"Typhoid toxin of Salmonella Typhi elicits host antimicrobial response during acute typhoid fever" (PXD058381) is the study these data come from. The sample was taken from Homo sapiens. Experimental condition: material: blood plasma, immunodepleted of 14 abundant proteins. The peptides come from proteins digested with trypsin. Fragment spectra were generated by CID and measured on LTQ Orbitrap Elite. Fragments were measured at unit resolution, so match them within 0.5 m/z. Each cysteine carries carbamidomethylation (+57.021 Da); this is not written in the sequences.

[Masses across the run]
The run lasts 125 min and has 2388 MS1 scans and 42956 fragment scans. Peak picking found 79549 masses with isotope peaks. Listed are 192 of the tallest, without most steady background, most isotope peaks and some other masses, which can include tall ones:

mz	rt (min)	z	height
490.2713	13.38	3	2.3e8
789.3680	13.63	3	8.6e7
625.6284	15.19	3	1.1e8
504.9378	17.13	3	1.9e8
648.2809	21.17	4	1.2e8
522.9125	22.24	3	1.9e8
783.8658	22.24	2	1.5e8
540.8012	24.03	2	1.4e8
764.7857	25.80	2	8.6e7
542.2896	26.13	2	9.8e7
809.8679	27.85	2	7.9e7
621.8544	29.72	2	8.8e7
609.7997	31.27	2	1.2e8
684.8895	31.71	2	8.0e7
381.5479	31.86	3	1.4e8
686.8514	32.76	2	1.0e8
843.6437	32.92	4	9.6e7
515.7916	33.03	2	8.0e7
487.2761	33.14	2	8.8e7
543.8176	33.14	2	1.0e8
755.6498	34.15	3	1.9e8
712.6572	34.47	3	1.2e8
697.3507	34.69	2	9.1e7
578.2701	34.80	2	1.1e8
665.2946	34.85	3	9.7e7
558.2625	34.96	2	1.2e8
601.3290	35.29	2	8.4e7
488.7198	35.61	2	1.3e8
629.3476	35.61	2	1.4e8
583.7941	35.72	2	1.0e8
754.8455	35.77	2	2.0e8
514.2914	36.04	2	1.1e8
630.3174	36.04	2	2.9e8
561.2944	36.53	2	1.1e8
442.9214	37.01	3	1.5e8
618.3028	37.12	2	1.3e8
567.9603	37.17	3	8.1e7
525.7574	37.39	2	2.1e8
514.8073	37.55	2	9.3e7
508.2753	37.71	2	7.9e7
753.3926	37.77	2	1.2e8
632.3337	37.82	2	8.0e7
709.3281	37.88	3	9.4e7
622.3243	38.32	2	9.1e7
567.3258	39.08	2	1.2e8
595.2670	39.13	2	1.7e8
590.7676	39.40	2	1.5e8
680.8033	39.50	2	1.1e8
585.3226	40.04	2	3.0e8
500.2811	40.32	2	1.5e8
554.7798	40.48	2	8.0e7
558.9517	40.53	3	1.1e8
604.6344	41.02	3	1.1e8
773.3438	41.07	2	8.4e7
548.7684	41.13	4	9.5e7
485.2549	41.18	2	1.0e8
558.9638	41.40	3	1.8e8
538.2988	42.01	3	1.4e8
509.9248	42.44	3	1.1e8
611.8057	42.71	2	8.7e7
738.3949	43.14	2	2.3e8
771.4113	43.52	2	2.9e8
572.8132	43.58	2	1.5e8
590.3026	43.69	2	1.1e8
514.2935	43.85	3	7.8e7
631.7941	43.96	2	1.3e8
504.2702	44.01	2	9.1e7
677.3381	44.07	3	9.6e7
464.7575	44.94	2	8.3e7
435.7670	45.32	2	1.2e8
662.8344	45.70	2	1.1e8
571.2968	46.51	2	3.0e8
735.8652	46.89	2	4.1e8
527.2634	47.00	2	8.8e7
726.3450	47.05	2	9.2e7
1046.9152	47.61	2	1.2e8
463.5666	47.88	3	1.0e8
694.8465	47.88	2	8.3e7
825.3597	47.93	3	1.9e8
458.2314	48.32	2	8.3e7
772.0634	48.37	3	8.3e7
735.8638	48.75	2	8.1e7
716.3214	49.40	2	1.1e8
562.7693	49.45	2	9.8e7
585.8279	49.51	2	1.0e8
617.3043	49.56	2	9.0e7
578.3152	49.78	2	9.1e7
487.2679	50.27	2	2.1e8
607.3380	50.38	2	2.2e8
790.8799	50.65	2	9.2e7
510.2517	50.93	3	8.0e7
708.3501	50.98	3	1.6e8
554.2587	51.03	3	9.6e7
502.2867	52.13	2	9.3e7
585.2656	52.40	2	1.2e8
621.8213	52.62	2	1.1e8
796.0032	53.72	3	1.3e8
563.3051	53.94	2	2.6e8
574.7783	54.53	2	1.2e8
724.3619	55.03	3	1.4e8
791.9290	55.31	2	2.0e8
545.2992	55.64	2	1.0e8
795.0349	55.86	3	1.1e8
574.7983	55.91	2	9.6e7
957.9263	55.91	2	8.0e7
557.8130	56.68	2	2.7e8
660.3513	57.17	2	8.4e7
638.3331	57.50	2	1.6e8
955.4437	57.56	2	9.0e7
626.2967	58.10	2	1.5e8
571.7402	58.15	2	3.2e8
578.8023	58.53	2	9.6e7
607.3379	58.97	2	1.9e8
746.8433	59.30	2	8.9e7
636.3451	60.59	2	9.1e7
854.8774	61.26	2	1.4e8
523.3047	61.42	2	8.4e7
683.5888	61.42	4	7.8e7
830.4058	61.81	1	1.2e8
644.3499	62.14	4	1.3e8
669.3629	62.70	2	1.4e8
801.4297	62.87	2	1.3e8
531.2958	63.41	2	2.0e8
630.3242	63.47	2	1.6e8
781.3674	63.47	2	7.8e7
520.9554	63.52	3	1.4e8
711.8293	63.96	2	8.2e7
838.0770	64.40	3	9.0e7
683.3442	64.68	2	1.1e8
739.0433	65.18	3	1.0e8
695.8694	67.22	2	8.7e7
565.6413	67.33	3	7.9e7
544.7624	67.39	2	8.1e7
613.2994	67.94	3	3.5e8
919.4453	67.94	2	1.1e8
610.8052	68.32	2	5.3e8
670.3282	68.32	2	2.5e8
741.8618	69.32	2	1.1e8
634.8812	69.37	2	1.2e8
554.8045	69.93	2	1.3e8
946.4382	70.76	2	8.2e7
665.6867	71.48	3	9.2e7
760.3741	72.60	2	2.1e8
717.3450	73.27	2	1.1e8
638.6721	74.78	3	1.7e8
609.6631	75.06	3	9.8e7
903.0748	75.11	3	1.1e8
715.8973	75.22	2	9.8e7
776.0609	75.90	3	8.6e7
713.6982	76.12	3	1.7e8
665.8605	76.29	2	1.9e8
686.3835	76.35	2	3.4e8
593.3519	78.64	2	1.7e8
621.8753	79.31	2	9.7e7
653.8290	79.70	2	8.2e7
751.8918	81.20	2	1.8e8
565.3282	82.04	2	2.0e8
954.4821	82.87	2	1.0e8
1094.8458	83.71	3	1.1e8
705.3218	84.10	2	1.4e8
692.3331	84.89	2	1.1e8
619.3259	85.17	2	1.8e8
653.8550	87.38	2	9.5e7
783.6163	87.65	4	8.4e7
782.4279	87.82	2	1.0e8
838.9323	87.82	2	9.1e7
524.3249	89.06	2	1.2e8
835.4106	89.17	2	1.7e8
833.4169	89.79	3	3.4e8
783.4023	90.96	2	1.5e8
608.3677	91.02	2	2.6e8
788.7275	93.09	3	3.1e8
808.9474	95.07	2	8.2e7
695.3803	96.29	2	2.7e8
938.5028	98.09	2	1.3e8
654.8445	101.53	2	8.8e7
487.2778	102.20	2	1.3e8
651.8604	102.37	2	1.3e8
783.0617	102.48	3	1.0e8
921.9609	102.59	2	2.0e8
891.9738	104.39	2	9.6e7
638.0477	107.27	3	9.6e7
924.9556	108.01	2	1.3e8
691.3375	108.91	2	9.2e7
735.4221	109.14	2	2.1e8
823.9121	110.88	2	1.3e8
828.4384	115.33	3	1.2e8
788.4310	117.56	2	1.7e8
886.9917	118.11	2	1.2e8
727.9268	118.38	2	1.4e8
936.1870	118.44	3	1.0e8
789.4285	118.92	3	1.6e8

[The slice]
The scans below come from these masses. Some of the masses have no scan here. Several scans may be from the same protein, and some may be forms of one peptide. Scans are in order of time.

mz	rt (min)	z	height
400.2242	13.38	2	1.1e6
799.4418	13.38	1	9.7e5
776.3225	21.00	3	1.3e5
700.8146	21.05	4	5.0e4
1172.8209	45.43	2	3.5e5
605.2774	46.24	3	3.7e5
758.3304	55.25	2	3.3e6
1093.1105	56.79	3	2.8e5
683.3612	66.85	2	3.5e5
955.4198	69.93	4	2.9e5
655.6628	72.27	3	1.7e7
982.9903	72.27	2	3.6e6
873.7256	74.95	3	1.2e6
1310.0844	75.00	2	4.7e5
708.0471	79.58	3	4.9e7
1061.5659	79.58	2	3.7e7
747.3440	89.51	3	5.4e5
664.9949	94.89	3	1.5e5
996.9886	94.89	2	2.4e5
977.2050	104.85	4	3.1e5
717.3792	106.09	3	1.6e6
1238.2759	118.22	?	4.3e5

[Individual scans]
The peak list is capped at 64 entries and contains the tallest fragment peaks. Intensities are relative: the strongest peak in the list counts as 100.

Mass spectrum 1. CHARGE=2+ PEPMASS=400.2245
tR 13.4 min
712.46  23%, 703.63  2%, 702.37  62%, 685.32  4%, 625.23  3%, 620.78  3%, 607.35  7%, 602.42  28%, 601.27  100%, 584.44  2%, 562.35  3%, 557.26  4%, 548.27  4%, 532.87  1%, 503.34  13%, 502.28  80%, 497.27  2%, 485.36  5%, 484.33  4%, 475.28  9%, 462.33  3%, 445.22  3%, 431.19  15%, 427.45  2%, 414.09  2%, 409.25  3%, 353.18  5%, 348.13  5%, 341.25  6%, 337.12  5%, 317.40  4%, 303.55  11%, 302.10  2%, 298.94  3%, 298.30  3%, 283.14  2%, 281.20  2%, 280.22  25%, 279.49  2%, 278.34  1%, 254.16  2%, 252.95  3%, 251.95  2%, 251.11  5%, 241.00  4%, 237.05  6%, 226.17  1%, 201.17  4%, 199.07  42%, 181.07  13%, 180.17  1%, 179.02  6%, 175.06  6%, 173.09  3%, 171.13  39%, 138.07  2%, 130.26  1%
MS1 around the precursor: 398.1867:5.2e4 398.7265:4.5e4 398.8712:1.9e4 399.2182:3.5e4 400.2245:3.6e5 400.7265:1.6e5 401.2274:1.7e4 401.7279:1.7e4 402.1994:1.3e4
Top hit: PTVAQQR, confident, 99%
Source protein: Inter-alpha-trypsin inhibitor heavy chain H2 (ITIH2, P19823)
Fragment assignments:
175.06  y1 +R
431.19  y3 +QQ
502.28  y4 +A
601.27  y5 +V
702.37  y6 +T
199.07  b2 +PT
497.27  b5 +VAQ
625.23  b6 +Q
685.32  y6-NH3
181.07  b2-H2O
280.22  b3-H2O
607.35  b6-H2O
171.13  a2
503.34  y4 isotope
602.42  y5 isotope

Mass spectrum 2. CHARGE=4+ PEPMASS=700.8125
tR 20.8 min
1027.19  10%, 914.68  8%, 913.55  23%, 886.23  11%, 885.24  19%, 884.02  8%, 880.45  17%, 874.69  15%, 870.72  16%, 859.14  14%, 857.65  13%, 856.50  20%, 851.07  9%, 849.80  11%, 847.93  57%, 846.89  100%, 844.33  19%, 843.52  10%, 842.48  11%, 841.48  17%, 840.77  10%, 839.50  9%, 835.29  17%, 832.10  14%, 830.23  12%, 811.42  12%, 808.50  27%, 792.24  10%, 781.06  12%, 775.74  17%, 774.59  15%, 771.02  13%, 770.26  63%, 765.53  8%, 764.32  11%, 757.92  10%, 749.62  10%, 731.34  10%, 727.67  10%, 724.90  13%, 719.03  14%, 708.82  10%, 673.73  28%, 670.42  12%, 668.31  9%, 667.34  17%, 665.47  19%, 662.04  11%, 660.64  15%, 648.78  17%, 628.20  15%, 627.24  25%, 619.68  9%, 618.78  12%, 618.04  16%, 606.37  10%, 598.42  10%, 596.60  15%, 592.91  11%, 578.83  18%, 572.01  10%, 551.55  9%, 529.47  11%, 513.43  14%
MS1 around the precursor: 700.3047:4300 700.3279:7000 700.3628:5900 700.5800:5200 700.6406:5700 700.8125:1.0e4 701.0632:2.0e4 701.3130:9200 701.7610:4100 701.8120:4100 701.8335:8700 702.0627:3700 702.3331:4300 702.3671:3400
Top hit: CTDDVRPQDCYHGAGEQYRGTVSK isolated at M+1, doubtful, 30%
Source protein: Hepatocyte growth factor-like protein (MST1, P26927) (or a close relative), if the peptide is right
Fragment assignments:
1027.19  y18++
770.26  y20+++ +VR
846.89  y22+++ +DD
844.33  b7
774.59  b12++

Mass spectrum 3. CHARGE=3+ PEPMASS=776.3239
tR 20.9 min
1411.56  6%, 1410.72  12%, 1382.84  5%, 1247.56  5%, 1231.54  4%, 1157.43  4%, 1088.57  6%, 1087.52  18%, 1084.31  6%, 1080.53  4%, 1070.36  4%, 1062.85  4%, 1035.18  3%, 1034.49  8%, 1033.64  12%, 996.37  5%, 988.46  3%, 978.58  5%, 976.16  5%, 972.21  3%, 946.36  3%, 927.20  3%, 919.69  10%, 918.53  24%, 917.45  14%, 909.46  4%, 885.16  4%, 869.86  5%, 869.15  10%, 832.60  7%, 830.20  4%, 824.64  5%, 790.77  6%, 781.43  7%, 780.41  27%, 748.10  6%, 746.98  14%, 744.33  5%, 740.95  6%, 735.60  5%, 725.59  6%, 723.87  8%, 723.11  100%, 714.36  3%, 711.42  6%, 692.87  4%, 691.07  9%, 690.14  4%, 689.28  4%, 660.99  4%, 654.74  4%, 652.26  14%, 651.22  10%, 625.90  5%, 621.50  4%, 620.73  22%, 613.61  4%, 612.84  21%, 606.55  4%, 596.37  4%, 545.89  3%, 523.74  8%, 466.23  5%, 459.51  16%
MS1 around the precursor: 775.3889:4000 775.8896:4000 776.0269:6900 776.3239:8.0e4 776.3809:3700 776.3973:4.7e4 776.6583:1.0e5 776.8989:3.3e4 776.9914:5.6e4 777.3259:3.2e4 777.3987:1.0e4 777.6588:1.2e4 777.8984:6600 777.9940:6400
Top hit: CTDDVRPQDCYHGAGEQYR, confident, 99%
Source protein: Hepatocyte growth factor-like protein (MST1, P26927) (or a close relative)
Fragment assignments:
466.23  y3 +QYR
652.26  y5 +GE
780.41  y7 +GA
917.45  y8 +H
459.51  y8++
1080.53  y9 +Y
620.73  y10++ +C
790.77  y13++ +PQD
869.15  y14++ +R
918.53  y15++ +V
612.84  y15+++
976.16  y16++ +D
651.22  y16+++
1033.64  y17++ +D
1087.52  b9
1247.56  b10 +C
1410.72  b11 +Y
723.11  y18+++ or y6
781.43  y7 isotope
1088.57  b9 isotope
1411.56  b11 isotope

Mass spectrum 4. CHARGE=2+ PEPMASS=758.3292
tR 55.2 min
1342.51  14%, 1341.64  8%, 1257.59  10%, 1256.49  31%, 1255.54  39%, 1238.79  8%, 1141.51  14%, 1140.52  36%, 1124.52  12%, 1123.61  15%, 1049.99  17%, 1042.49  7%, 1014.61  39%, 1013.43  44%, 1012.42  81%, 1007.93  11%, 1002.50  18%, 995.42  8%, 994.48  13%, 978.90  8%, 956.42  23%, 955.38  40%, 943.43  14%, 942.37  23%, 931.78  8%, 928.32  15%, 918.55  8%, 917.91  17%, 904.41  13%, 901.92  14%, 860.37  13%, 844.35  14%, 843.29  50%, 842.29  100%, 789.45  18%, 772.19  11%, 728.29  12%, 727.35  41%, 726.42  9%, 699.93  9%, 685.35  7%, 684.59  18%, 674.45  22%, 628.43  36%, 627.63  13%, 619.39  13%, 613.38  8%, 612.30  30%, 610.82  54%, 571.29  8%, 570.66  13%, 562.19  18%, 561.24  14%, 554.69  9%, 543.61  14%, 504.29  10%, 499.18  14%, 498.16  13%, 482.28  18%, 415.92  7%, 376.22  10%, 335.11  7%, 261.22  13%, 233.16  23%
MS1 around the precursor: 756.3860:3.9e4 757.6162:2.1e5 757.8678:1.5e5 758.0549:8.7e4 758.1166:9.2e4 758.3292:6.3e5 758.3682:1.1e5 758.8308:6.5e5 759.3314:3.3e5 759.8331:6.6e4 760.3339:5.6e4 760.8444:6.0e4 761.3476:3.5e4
Top hit: FLDQGLDDNYCR, confident, 99%
Source protein: Hepatocyte growth factor-like protein (MST1, P26927) (or a close relative)
Fragment assignments:
335.11  y2 +CR
498.16  y3 +Y
612.30  y4 +N
727.35  y5 +D
842.29  y6 +D
955.38  y7 +L
1012.42  y8 +G
1140.52  y9 +Q
1255.54  y10 +D
628.43  y10++
261.22  b2 +FL
376.22  b3 +D
504.29  b4 +Q
561.24  b5 +G
674.45  b6 +L
789.45  b7 +D
904.41  b8 +D
1341.64  b11 +NYC
994.48  y8-H2O
619.39  y10-H2O++
233.16  a2
613.38  y4 isotope
728.29  y5 isotope
843.29  y6 isotope
956.42  y7 isotope
1013.43  y8 isotope
1141.51  y9 isotope
1256.49  y10 isotope

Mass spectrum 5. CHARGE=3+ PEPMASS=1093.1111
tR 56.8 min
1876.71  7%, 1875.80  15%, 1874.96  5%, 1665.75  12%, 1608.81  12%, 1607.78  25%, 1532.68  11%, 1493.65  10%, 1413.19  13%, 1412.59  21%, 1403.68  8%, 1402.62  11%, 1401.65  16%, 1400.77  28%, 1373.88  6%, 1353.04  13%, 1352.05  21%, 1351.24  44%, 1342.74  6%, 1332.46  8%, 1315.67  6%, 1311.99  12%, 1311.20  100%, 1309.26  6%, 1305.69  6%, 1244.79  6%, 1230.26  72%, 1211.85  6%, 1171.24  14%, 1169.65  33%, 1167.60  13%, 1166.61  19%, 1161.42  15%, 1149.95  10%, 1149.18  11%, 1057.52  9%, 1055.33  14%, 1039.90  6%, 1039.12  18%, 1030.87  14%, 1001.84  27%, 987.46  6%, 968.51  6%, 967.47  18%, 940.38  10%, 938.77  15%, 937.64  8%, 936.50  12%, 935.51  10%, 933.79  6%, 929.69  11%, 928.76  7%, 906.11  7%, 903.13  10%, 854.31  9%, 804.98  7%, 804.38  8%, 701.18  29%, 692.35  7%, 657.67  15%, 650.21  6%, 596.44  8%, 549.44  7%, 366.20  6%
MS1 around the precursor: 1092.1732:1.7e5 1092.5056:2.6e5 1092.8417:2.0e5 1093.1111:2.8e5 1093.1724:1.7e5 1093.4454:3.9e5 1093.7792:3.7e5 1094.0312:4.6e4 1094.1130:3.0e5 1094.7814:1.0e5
Top hit: CGPCPAGFTGNGSHCTDVNECNAHPCFPR isolated at M+1, doubtful, 35%
Source protein: Cartilage oligomeric matrix protein (COMP, P49747), if the peptide is right
Fragment assignments:
1400.77  b14
1875.80  b18
987.46  b10-H2O
701.18  b14++ or y17+++
938.77  b18++ or y15++

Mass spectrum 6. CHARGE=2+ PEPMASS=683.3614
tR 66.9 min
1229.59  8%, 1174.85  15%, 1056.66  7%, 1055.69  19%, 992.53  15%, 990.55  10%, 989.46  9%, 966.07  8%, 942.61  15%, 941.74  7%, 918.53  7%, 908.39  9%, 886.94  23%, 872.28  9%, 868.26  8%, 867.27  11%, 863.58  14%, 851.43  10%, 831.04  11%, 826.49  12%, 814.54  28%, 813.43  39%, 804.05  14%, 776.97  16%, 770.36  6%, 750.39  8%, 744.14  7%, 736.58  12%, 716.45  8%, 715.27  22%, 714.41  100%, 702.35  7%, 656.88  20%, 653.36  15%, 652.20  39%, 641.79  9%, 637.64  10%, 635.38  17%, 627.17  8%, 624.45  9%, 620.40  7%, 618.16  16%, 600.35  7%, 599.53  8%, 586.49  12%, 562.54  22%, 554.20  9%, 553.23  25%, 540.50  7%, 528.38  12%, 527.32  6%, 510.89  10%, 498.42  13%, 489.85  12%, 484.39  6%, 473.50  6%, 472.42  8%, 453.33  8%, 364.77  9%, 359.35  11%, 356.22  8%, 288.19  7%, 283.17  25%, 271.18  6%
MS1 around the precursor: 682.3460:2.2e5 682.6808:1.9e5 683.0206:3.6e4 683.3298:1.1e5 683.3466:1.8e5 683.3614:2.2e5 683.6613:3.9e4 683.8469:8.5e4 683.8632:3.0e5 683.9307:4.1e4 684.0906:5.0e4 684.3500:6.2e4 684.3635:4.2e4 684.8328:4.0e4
Top hit: FYNQVS[+27.9949]TPLLR, leaning, 80%; else FYNQVST[+27.9949]PLLR, doubtful, 10%
The peaks do not settle the modification site.
Source protein: Inter-alpha-trypsin inhibitor heavy chain H2 (ITIH2, P19823)
Fragment assignments for the leading candidate:
288.19  y2 +LR
498.42  y4 +PL
599.53  y5 +T
714.41  y6 +S[+27.9949]
813.43  y7 +V
1055.69  y9 +NQ
528.38  y9++
553.23  b4
652.20  b5 +V
271.18  y2-NH3
635.38  b5-NH3
750.39  b6-NH3
851.43  b7-NH3
283.17  a2
554.20  b4 isotope
653.36  b5 isotope
715.27  y6 isotope
1056.66  y9 isotope

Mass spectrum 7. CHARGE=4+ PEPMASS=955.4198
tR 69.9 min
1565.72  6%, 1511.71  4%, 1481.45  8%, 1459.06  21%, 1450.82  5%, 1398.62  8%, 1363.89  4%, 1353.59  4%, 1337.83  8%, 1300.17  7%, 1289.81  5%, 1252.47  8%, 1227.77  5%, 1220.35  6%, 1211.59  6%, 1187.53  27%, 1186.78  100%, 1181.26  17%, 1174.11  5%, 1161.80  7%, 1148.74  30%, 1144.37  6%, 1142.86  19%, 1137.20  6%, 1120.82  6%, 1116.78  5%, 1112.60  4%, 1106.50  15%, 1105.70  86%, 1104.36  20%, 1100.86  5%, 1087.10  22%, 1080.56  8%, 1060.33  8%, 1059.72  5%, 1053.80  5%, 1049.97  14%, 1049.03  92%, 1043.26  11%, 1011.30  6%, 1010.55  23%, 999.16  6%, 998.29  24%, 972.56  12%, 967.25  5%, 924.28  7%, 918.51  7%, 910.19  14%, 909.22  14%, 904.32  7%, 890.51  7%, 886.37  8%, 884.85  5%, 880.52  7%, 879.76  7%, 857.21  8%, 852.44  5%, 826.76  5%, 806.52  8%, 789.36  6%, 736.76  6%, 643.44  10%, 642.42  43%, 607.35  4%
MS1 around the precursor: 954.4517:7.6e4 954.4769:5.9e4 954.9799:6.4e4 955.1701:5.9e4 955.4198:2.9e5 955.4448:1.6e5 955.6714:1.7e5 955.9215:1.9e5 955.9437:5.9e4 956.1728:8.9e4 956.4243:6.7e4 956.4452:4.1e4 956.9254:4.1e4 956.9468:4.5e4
Top hit: FLDQGLDDNYCRNPDGSERPWCYTTDPQIER isolated at M+1, leaning, 75%; else FLDQGLDDNYCRNPDGSER[+0.9840]PWCYTTDPQIER, doubtful, 5%
A deamidated peptide is hard to tell from a heavier isotope of the unmodified one.
Source protein: Hepatocyte growth factor-like protein (MST1, P26927) (or a close relative), if the peptide is right
Fragment assignments for the leading candidate:
642.42  y5
1565.72  y12
998.29  y16++
1010.55  y24+++
1105.70  y27+++ +GLD
1186.78  y29+++ +DQ
789.36  b7
904.32  b8 +D
806.52  b13++
886.37  b8-H2O
1049.03  b18++ or y25+++
643.44  y5 isotope

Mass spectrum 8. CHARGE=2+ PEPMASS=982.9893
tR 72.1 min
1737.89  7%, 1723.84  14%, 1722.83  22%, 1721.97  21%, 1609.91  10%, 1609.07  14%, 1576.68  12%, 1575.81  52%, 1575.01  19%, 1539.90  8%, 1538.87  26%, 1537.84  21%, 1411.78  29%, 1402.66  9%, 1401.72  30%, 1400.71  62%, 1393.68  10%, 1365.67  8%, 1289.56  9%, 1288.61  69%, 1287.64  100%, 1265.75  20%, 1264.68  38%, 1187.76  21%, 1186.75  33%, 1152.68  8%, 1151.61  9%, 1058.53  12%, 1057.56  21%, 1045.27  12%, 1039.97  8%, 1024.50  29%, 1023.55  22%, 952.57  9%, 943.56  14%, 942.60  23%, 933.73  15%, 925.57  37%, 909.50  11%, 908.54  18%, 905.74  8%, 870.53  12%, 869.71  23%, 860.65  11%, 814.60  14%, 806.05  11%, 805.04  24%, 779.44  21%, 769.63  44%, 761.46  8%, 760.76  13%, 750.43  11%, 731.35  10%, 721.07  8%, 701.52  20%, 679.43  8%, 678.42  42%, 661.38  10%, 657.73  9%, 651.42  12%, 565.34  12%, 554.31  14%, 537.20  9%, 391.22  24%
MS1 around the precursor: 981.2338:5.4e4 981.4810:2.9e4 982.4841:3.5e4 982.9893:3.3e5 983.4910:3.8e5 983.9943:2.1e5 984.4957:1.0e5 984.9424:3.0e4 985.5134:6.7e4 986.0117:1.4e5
Top hit: VQEAHLTEDQIFYFPK, confident, 99%
Source protein: Complement component C8 gamma chain (C8G, P07360)
Fragment assignments:
391.22  y3 +FPK
554.31  y4 +Y
701.52  y5 +F
814.60  y6 +I
942.60  y7 +Q
1057.56  y8 +D
1186.75  y9 +E
1287.64  y10 +T
1400.71  y11 +L
1537.84  y12 +H
769.63  y12++
805.04  y13++ +A
1737.89  y14 +E
869.71  y14++
933.73  y15++ +Q
565.34  b5
678.42  b6 +L
779.44  b7 +T
908.54  b8 +E
1023.55  b9 +D
1151.61  b10 +Q
1264.68  b11 +I
1411.78  b12 +F
1721.97  b14 +YF
925.57  y7-NH3
860.65  y14-H2O++
661.38  b6-NH3
761.46  b7-H2O
1393.68  b12-H2O
679.43  b6 isotope
909.50  b8 isotope
943.56  y7 isotope
1058.53  y8 isotope
1152.68  b10 isotope
1187.76  y9 isotope
1265.75  b11 isotope
1288.61  y10 isotope
1401.72  y11 isotope
1722.83  b14 isotope

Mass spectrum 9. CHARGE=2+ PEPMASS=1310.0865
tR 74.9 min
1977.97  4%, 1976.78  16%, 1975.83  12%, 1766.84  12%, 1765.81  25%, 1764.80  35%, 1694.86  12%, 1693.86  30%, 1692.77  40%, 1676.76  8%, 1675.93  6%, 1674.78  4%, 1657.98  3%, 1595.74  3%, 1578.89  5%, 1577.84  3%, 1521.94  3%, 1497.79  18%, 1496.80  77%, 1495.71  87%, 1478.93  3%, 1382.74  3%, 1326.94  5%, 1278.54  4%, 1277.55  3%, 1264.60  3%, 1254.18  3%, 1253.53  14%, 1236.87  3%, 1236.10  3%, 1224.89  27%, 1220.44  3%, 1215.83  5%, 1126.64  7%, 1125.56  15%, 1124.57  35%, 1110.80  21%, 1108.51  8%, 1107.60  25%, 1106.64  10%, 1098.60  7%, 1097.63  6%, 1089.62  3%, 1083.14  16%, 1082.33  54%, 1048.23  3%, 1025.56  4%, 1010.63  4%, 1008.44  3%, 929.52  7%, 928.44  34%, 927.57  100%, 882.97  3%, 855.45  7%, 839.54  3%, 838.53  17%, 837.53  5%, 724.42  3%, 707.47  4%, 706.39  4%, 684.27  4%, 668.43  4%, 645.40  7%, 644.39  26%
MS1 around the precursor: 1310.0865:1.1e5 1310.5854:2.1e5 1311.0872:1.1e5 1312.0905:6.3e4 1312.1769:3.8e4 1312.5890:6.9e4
Top hit: none found

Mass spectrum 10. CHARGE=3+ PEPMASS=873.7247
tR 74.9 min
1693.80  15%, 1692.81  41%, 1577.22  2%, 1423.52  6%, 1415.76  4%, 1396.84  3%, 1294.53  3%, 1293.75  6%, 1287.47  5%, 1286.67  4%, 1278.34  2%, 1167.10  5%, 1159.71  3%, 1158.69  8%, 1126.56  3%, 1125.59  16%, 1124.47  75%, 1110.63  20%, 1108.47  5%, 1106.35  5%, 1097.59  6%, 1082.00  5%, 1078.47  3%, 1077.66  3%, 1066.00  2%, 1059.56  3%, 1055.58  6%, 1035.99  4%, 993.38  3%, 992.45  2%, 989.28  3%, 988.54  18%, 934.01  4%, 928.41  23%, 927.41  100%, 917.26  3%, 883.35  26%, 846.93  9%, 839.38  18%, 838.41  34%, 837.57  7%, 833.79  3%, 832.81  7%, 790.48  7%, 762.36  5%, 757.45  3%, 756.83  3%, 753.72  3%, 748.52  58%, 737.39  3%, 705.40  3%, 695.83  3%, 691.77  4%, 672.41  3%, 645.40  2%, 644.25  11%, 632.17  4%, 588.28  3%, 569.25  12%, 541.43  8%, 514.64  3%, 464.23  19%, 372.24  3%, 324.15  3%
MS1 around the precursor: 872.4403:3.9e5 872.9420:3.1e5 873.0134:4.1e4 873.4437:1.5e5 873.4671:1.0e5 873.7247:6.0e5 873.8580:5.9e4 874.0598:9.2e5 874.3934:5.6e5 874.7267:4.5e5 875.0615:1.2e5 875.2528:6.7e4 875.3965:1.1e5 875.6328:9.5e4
Top hit: NGPMGPPGM[+15.9949]PGVPGPM[+31.9898]GIPGEPGEEGR, doubtful, 30%
Source protein: Complement C1q subcomponent subunit C (C1QC, P02747), if the peptide is right
Fragment assignments:
644.25  y6
927.41  y9 +PGE
464.23  y9++
1097.59  y11 +GI
883.35  y18++
1082.00  y22++
1110.63  y23++ +G
1108.47  b12
790.48  b17++
1692.81  b18 +I
846.93  b18++
988.54  b21++ +PGE
992.45  b11-NH3
645.40  y6 isotope
928.41  y9 isotope
1693.80  b18 isotope

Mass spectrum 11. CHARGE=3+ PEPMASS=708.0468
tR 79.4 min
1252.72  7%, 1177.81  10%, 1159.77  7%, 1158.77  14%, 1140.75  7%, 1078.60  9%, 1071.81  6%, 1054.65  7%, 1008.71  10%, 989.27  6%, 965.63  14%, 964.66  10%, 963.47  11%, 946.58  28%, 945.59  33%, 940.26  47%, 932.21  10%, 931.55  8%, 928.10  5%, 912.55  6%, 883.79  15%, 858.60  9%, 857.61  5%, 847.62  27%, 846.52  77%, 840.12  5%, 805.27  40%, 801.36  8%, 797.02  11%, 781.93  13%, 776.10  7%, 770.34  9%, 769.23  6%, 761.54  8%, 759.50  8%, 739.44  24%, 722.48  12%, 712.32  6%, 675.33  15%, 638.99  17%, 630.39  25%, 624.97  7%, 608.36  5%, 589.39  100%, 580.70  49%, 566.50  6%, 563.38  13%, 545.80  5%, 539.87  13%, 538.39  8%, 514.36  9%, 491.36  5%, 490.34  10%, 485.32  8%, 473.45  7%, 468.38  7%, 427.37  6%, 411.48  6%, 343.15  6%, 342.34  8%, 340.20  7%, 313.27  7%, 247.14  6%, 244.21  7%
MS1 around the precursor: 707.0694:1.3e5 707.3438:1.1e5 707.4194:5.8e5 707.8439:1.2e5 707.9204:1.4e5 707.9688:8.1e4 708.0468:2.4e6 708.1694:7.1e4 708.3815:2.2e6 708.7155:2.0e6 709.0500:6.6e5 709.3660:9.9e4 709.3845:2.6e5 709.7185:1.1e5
Top hit: VVNNSPQPQNVVFDVQIPK, confident, 99%
Source protein: Inter-alpha-trypsin inhibitor heavy chain H2 (ITIH2, P19823)
Fragment assignments:
244.21  y2 +PK
485.32  y4 +QI
846.52  y7 +FDV
945.59  y8 +V
473.45  y8++
1158.77  y10 +NV
805.27  y14++
313.27  b3 +VVN
427.37  b4 +N
514.36  b5 +S
739.44  b7 +PQ
1078.60  b10 +PQN
539.87  b10++
589.39  b11++ +V
638.99  b12++ +V
770.34  b14++ +FD
883.79  b16++ +VQ
940.26  b17++ +I
340.20  y3-NH3
468.38  y4-NH3
566.50  y5-H2O
1140.75  y10-H2O
722.48  b7-NH3
580.70  b11-H2O++
847.62  y7 isotope
1159.77  y10 isotope

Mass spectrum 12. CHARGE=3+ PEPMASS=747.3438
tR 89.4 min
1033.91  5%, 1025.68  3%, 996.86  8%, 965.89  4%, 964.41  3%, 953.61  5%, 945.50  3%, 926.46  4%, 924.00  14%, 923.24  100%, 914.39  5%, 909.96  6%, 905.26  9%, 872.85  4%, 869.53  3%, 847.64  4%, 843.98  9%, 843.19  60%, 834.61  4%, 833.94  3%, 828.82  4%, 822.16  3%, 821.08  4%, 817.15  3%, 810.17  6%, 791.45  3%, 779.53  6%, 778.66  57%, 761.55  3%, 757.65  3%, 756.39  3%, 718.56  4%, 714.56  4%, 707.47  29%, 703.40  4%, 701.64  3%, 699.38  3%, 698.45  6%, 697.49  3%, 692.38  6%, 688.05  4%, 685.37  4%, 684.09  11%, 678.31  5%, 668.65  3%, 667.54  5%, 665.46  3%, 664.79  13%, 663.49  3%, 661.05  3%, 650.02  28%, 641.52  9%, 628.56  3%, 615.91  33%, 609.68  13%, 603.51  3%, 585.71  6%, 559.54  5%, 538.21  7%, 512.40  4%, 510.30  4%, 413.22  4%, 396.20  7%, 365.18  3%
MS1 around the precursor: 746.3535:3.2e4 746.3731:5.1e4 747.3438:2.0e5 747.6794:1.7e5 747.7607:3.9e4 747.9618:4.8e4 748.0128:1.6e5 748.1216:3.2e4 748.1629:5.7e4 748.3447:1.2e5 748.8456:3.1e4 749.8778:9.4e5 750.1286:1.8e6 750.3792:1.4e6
Top hit: [+27.9949]-YGFCEAADQFHVLDEVRR, fairly confident, 90%
Source protein: Complement component C8 gamma chain (C8G, P07360)
Fragment assignments:
650.02  y10++
707.47  y11++ +D
778.66  y13++ +AA
843.19  y14++ +E
923.24  y15++ +C
615.91  y15+++
664.79  y16+++ +F
396.20  b3 +[+27.9949]-YGF
685.37  b5 +CE
756.39  b6 +A
609.68  b10++ or y15-H2O+++

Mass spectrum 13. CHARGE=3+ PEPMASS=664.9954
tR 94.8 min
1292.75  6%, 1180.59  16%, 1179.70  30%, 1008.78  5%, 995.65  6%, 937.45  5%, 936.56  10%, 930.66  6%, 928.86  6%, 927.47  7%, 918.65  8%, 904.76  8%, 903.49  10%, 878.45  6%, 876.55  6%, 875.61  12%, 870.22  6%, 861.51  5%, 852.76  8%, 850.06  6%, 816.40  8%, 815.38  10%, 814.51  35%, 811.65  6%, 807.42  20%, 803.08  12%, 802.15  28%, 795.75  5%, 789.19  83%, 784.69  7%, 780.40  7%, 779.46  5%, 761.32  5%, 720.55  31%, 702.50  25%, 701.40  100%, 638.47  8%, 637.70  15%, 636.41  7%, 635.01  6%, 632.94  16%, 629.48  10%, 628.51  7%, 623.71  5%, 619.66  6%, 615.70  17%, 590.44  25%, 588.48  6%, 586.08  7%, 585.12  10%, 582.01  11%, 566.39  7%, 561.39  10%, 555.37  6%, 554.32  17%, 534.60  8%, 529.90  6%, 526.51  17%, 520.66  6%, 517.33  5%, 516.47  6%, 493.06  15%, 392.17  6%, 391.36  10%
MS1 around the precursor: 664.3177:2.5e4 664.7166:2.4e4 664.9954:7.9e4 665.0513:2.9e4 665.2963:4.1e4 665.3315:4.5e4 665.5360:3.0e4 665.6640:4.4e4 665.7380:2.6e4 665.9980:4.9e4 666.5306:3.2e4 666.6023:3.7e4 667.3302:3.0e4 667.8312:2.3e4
Compared with scan 8, the neutral mass is about 28.00 Da heavier. Recurring here: that scan's y3, y4, y5 and y6. Shifted by that mass: that scan's b7 to 807.42, b8 to 936.56, b10 to 1179.70, b11 to 1292.75.
Top hit: [+27.9949]-VQEAHLTEDQIFYFPK, leaning, 80%
Source protein: Complement component C8 gamma chain (C8G, P07360), if the peptide is right
Fragment assignments:
391.36  y3 +FPK
554.32  y4 +Y
701.40  y5 +F
814.51  y6 +I
807.42  b7
936.56  b8 +E
526.51  b9++ +D
1179.70  b10 +Q
590.44  b10++
1292.75  b11 +I
720.55  b12++ +F
802.15  b13++ +Y
875.61  b14++ +F
779.46  a7
555.37  y4 isotope
702.50  y5 isotope
815.38  y6 isotope
937.45  b8 isotope
1180.59  b10 isotope

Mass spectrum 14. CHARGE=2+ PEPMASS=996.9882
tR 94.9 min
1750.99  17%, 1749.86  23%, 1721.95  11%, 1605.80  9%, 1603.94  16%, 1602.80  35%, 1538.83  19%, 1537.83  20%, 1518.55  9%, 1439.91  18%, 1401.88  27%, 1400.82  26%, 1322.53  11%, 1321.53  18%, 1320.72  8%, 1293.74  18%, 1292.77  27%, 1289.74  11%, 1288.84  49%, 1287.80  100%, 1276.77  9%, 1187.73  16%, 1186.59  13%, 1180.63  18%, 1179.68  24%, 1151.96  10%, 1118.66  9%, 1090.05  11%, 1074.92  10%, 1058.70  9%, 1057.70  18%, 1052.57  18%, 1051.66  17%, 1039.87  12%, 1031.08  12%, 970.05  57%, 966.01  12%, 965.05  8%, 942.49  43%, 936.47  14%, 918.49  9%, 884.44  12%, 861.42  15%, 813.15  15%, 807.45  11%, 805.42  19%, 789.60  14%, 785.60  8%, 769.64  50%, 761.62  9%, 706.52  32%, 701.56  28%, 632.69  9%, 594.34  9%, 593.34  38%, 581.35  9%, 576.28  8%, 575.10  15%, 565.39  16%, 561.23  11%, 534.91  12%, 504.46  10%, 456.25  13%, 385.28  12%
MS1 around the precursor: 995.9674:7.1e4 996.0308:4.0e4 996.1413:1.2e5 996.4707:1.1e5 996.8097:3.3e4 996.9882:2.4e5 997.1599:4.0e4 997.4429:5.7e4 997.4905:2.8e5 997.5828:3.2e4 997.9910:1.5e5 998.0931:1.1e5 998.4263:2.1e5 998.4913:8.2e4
Relative to scan 8, this peptide measures about 28.00 Da heavier. Recurring here: scan 8's y5, y7, y8, y9, y10, y11, y12 and y12++. Moved by the same mass: scan 8's b5 to 593.34, b6 to 706.52, b7 to 807.45, b8 to 936.47, b9 to 1051.66.
Top hit: [+27.9949]-VQEAHLTEDQIFYFPK, fairly confident, 85%
Source protein: Complement component C8 gamma chain (C8G, P07360)
Fragment assignments:
701.56  y5
942.49  y7 +QI
1057.70  y8 +D
1186.59  y9 +E
1287.80  y10 +T
1400.82  y11 +L
1537.83  y12 +H
769.64  y12++
385.28  b3 +[+27.9949]-VQE
456.25  b4 +A
593.34  b5 +H
706.52  b6 +L
807.45  b7 +T
936.47  b8 +E
1051.66  b9 +D
1179.68  b10 +Q
1292.77  b11 +I
1439.91  b12 +F
1602.80  b13 +Y
1749.86  b14 +F
789.60  b7-H2O
918.49  b8-H2O
565.39  a5
1721.95  a14
594.34  b5 isotope
1058.70  y8 isotope
1180.63  b10 isotope
1288.84  y10 isotope
1293.74  b11 isotope
1401.88  y11 isotope
1538.83  y12 isotope
1603.94  b13 isotope
1750.99  b14 isotope

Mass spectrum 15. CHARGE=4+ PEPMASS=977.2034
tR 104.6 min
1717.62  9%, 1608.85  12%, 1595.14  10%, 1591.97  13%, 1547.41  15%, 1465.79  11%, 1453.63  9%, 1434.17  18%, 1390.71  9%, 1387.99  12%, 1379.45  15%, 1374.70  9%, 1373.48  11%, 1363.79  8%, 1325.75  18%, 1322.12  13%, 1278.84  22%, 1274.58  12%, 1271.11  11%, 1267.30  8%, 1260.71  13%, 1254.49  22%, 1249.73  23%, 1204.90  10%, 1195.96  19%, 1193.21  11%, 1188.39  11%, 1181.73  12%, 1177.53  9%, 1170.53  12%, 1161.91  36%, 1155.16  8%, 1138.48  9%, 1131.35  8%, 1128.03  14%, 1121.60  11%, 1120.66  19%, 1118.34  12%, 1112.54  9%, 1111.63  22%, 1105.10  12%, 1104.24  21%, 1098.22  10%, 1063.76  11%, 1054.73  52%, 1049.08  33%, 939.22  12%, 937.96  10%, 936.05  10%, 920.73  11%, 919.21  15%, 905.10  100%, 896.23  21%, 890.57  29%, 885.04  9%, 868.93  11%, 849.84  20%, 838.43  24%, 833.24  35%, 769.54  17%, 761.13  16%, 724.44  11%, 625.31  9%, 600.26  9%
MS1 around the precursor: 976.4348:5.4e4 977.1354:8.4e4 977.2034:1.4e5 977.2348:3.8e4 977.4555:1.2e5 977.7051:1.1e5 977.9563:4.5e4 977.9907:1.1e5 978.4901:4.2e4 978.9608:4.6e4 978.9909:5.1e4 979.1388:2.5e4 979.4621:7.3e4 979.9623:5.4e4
Top hit: QCFSSCHMPLTGYEVWLGTLFQNPQHGEPSLQR isolated at M+1, fairly confident, 90%
Source protein: Hepatocyte growth factor-like protein (MST1, P26927)
Fragment assignments:
600.26  y5
1390.71  y12
905.10  y16++
1054.73  y18++ +WL
1104.24  y19++ +V
1278.84  y22++ +GYE
1434.17  y25++ +PLT
849.84  b14++
1049.08  b17++ +VWL
1128.03  b19++ +GT
1322.12  b22++ +LFQ
1379.45  b23++ +N
1118.34  b9-NH3

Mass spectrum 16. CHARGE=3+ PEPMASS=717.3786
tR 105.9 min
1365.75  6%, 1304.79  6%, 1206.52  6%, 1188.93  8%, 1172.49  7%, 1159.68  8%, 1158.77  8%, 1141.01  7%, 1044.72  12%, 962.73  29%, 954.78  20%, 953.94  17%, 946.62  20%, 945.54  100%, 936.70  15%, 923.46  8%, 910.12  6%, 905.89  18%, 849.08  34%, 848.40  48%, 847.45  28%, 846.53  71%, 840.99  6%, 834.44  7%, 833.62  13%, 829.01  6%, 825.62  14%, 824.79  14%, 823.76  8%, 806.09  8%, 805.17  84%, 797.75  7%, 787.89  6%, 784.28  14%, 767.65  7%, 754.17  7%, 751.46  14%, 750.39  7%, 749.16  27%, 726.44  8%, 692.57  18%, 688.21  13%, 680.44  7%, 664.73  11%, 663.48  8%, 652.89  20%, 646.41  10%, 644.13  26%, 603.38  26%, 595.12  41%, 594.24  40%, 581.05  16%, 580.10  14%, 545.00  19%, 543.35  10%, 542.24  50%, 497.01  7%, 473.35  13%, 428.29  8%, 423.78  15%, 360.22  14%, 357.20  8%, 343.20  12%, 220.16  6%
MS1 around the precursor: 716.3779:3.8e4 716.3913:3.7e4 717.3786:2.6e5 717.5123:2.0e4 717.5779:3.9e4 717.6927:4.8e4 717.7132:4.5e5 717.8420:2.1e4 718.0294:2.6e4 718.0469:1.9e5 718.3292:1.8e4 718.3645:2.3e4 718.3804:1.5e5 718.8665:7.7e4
Compared with scan 11, the neutral mass is about 28.00 Da heavier. The peaks in common include scan 11's y7, y8, y8++, y10 and y14++. Moved by the same mass, divided by the ion's charge: scan 11's b5 to 542.24, b11++ to 603.38, b12++ to 652.89, b14++ to 784.28.
Top hit: [+27.9949]-VVNNSPQPQNVVFDVQIPK, leaning, 75%
Source protein: Inter-alpha-trypsin inhibitor heavy chain H2 (ITIH2, P19823), if the peptide is right
Fragment assignments:
357.20  y3 +IPK
846.53  y7
945.54  y8 +V
473.35  y8++
1044.72  y9 +V
1158.77  y10 +N
580.10  y10++
692.57  y12++ +PQ
805.17  y14++ +PQ
848.40  y15++ +S
905.89  y16++ +N
962.73  y17++ +N
542.24  b5
497.01  b9++
603.38  b11++ +NV
1304.79  b12 +V
652.89  b12++
726.44  b13++ +F
784.28  b14++ +D
833.62  b15++ +V
1365.75  y12-H2O
545.00  b10-H2O++
594.24  b11-H2O++
644.13  y11++ or b12-H2O++
543.35  b5 isotope
847.45  y7 isotope
946.62  y8 isotope

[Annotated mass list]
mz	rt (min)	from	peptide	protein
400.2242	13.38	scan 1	PTVAQQR	ITIH2
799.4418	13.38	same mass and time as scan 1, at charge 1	PTVAQQR	ITIH2
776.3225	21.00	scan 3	CTDDVRPQDCYHGAGEQYR	MST1 (or a close relative)
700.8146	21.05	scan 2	CTDDVRPQDCYHGAGEQYRGTVSK isolated at M+1 (only a guess)	MST1 (or a close relative), if the peptide is right
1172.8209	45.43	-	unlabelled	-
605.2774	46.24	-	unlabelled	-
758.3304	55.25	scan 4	FLDQGLDDNYCR	MST1 (or a close relative)
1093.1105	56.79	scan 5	CGPCPAGFTGNGSHCTDVNECNAHPCFPR isolated at M+1 (only a guess)	COMP, if the peptide is right
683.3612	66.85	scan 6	FYNQVS[+27.9949]TPLLR (site uncertain)	ITIH2
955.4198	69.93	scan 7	FLDQGLDDNYCRNPDGSERPWCYTTDPQIER isolated at M+1 (uncertain)	MST1 (or a close relative), if the peptide is right
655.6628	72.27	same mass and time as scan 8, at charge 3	VQEAHLTEDQIFYFPK	C8G
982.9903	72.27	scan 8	VQEAHLTEDQIFYFPK	C8G
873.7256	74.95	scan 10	NGPMGPPGM[+15.9949]PGVPGPM[+31.9898]GIPGEPGEEGR (only a guess)	C1QC, if the peptide is right
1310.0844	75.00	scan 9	unlabelled	-
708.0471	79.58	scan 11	VVNNSPQPQNVVFDVQIPK	ITIH2
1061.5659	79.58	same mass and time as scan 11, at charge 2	VVNNSPQPQNVVFDVQIPK	ITIH2
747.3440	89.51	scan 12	[+27.9949]-YGFCEAADQFHVLDEVRR	C8G
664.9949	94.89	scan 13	[+27.9949]-VQEAHLTEDQIFYFPK (uncertain)	C8G, if the peptide is right
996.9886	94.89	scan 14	[+27.9949]-VQEAHLTEDQIFYFPK	C8G
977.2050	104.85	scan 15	QCFSSCHMPLTGYEVWLGTLFQNPQHGEPSLQR isolated at M+1	MST1
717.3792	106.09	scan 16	[+27.9949]-VVNNSPQPQNVVFDVQIPK (uncertain)	ITIH2, if the peptide is right
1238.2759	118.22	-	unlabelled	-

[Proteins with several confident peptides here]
- Scans 1, 6 and 11: 3 peptides of Inter-alpha-trypsin inhibitor heavy chain H2 (ITIH2, P19823). These scans cover residues 94-112, 253-259 and 489-499 of its 946 residues. Scan 16 may belong here too.
- Scans 3, 4 and 15: 3 peptides of Hepatocyte growth factor-like protein (MST1, P26927). These scans cover residues 230-241, 361-379 and 522-554 of its 711 residues. 2 of the peptides could also come from a close relative. Scans 2 and 7 may belong here too.
- Scans 8, 12 and 14: 2 peptides of Complement component C8 gamma chain (C8G, P07360). These scans cover residues 169-202 of its 202 residues. Scan 13 may belong here too.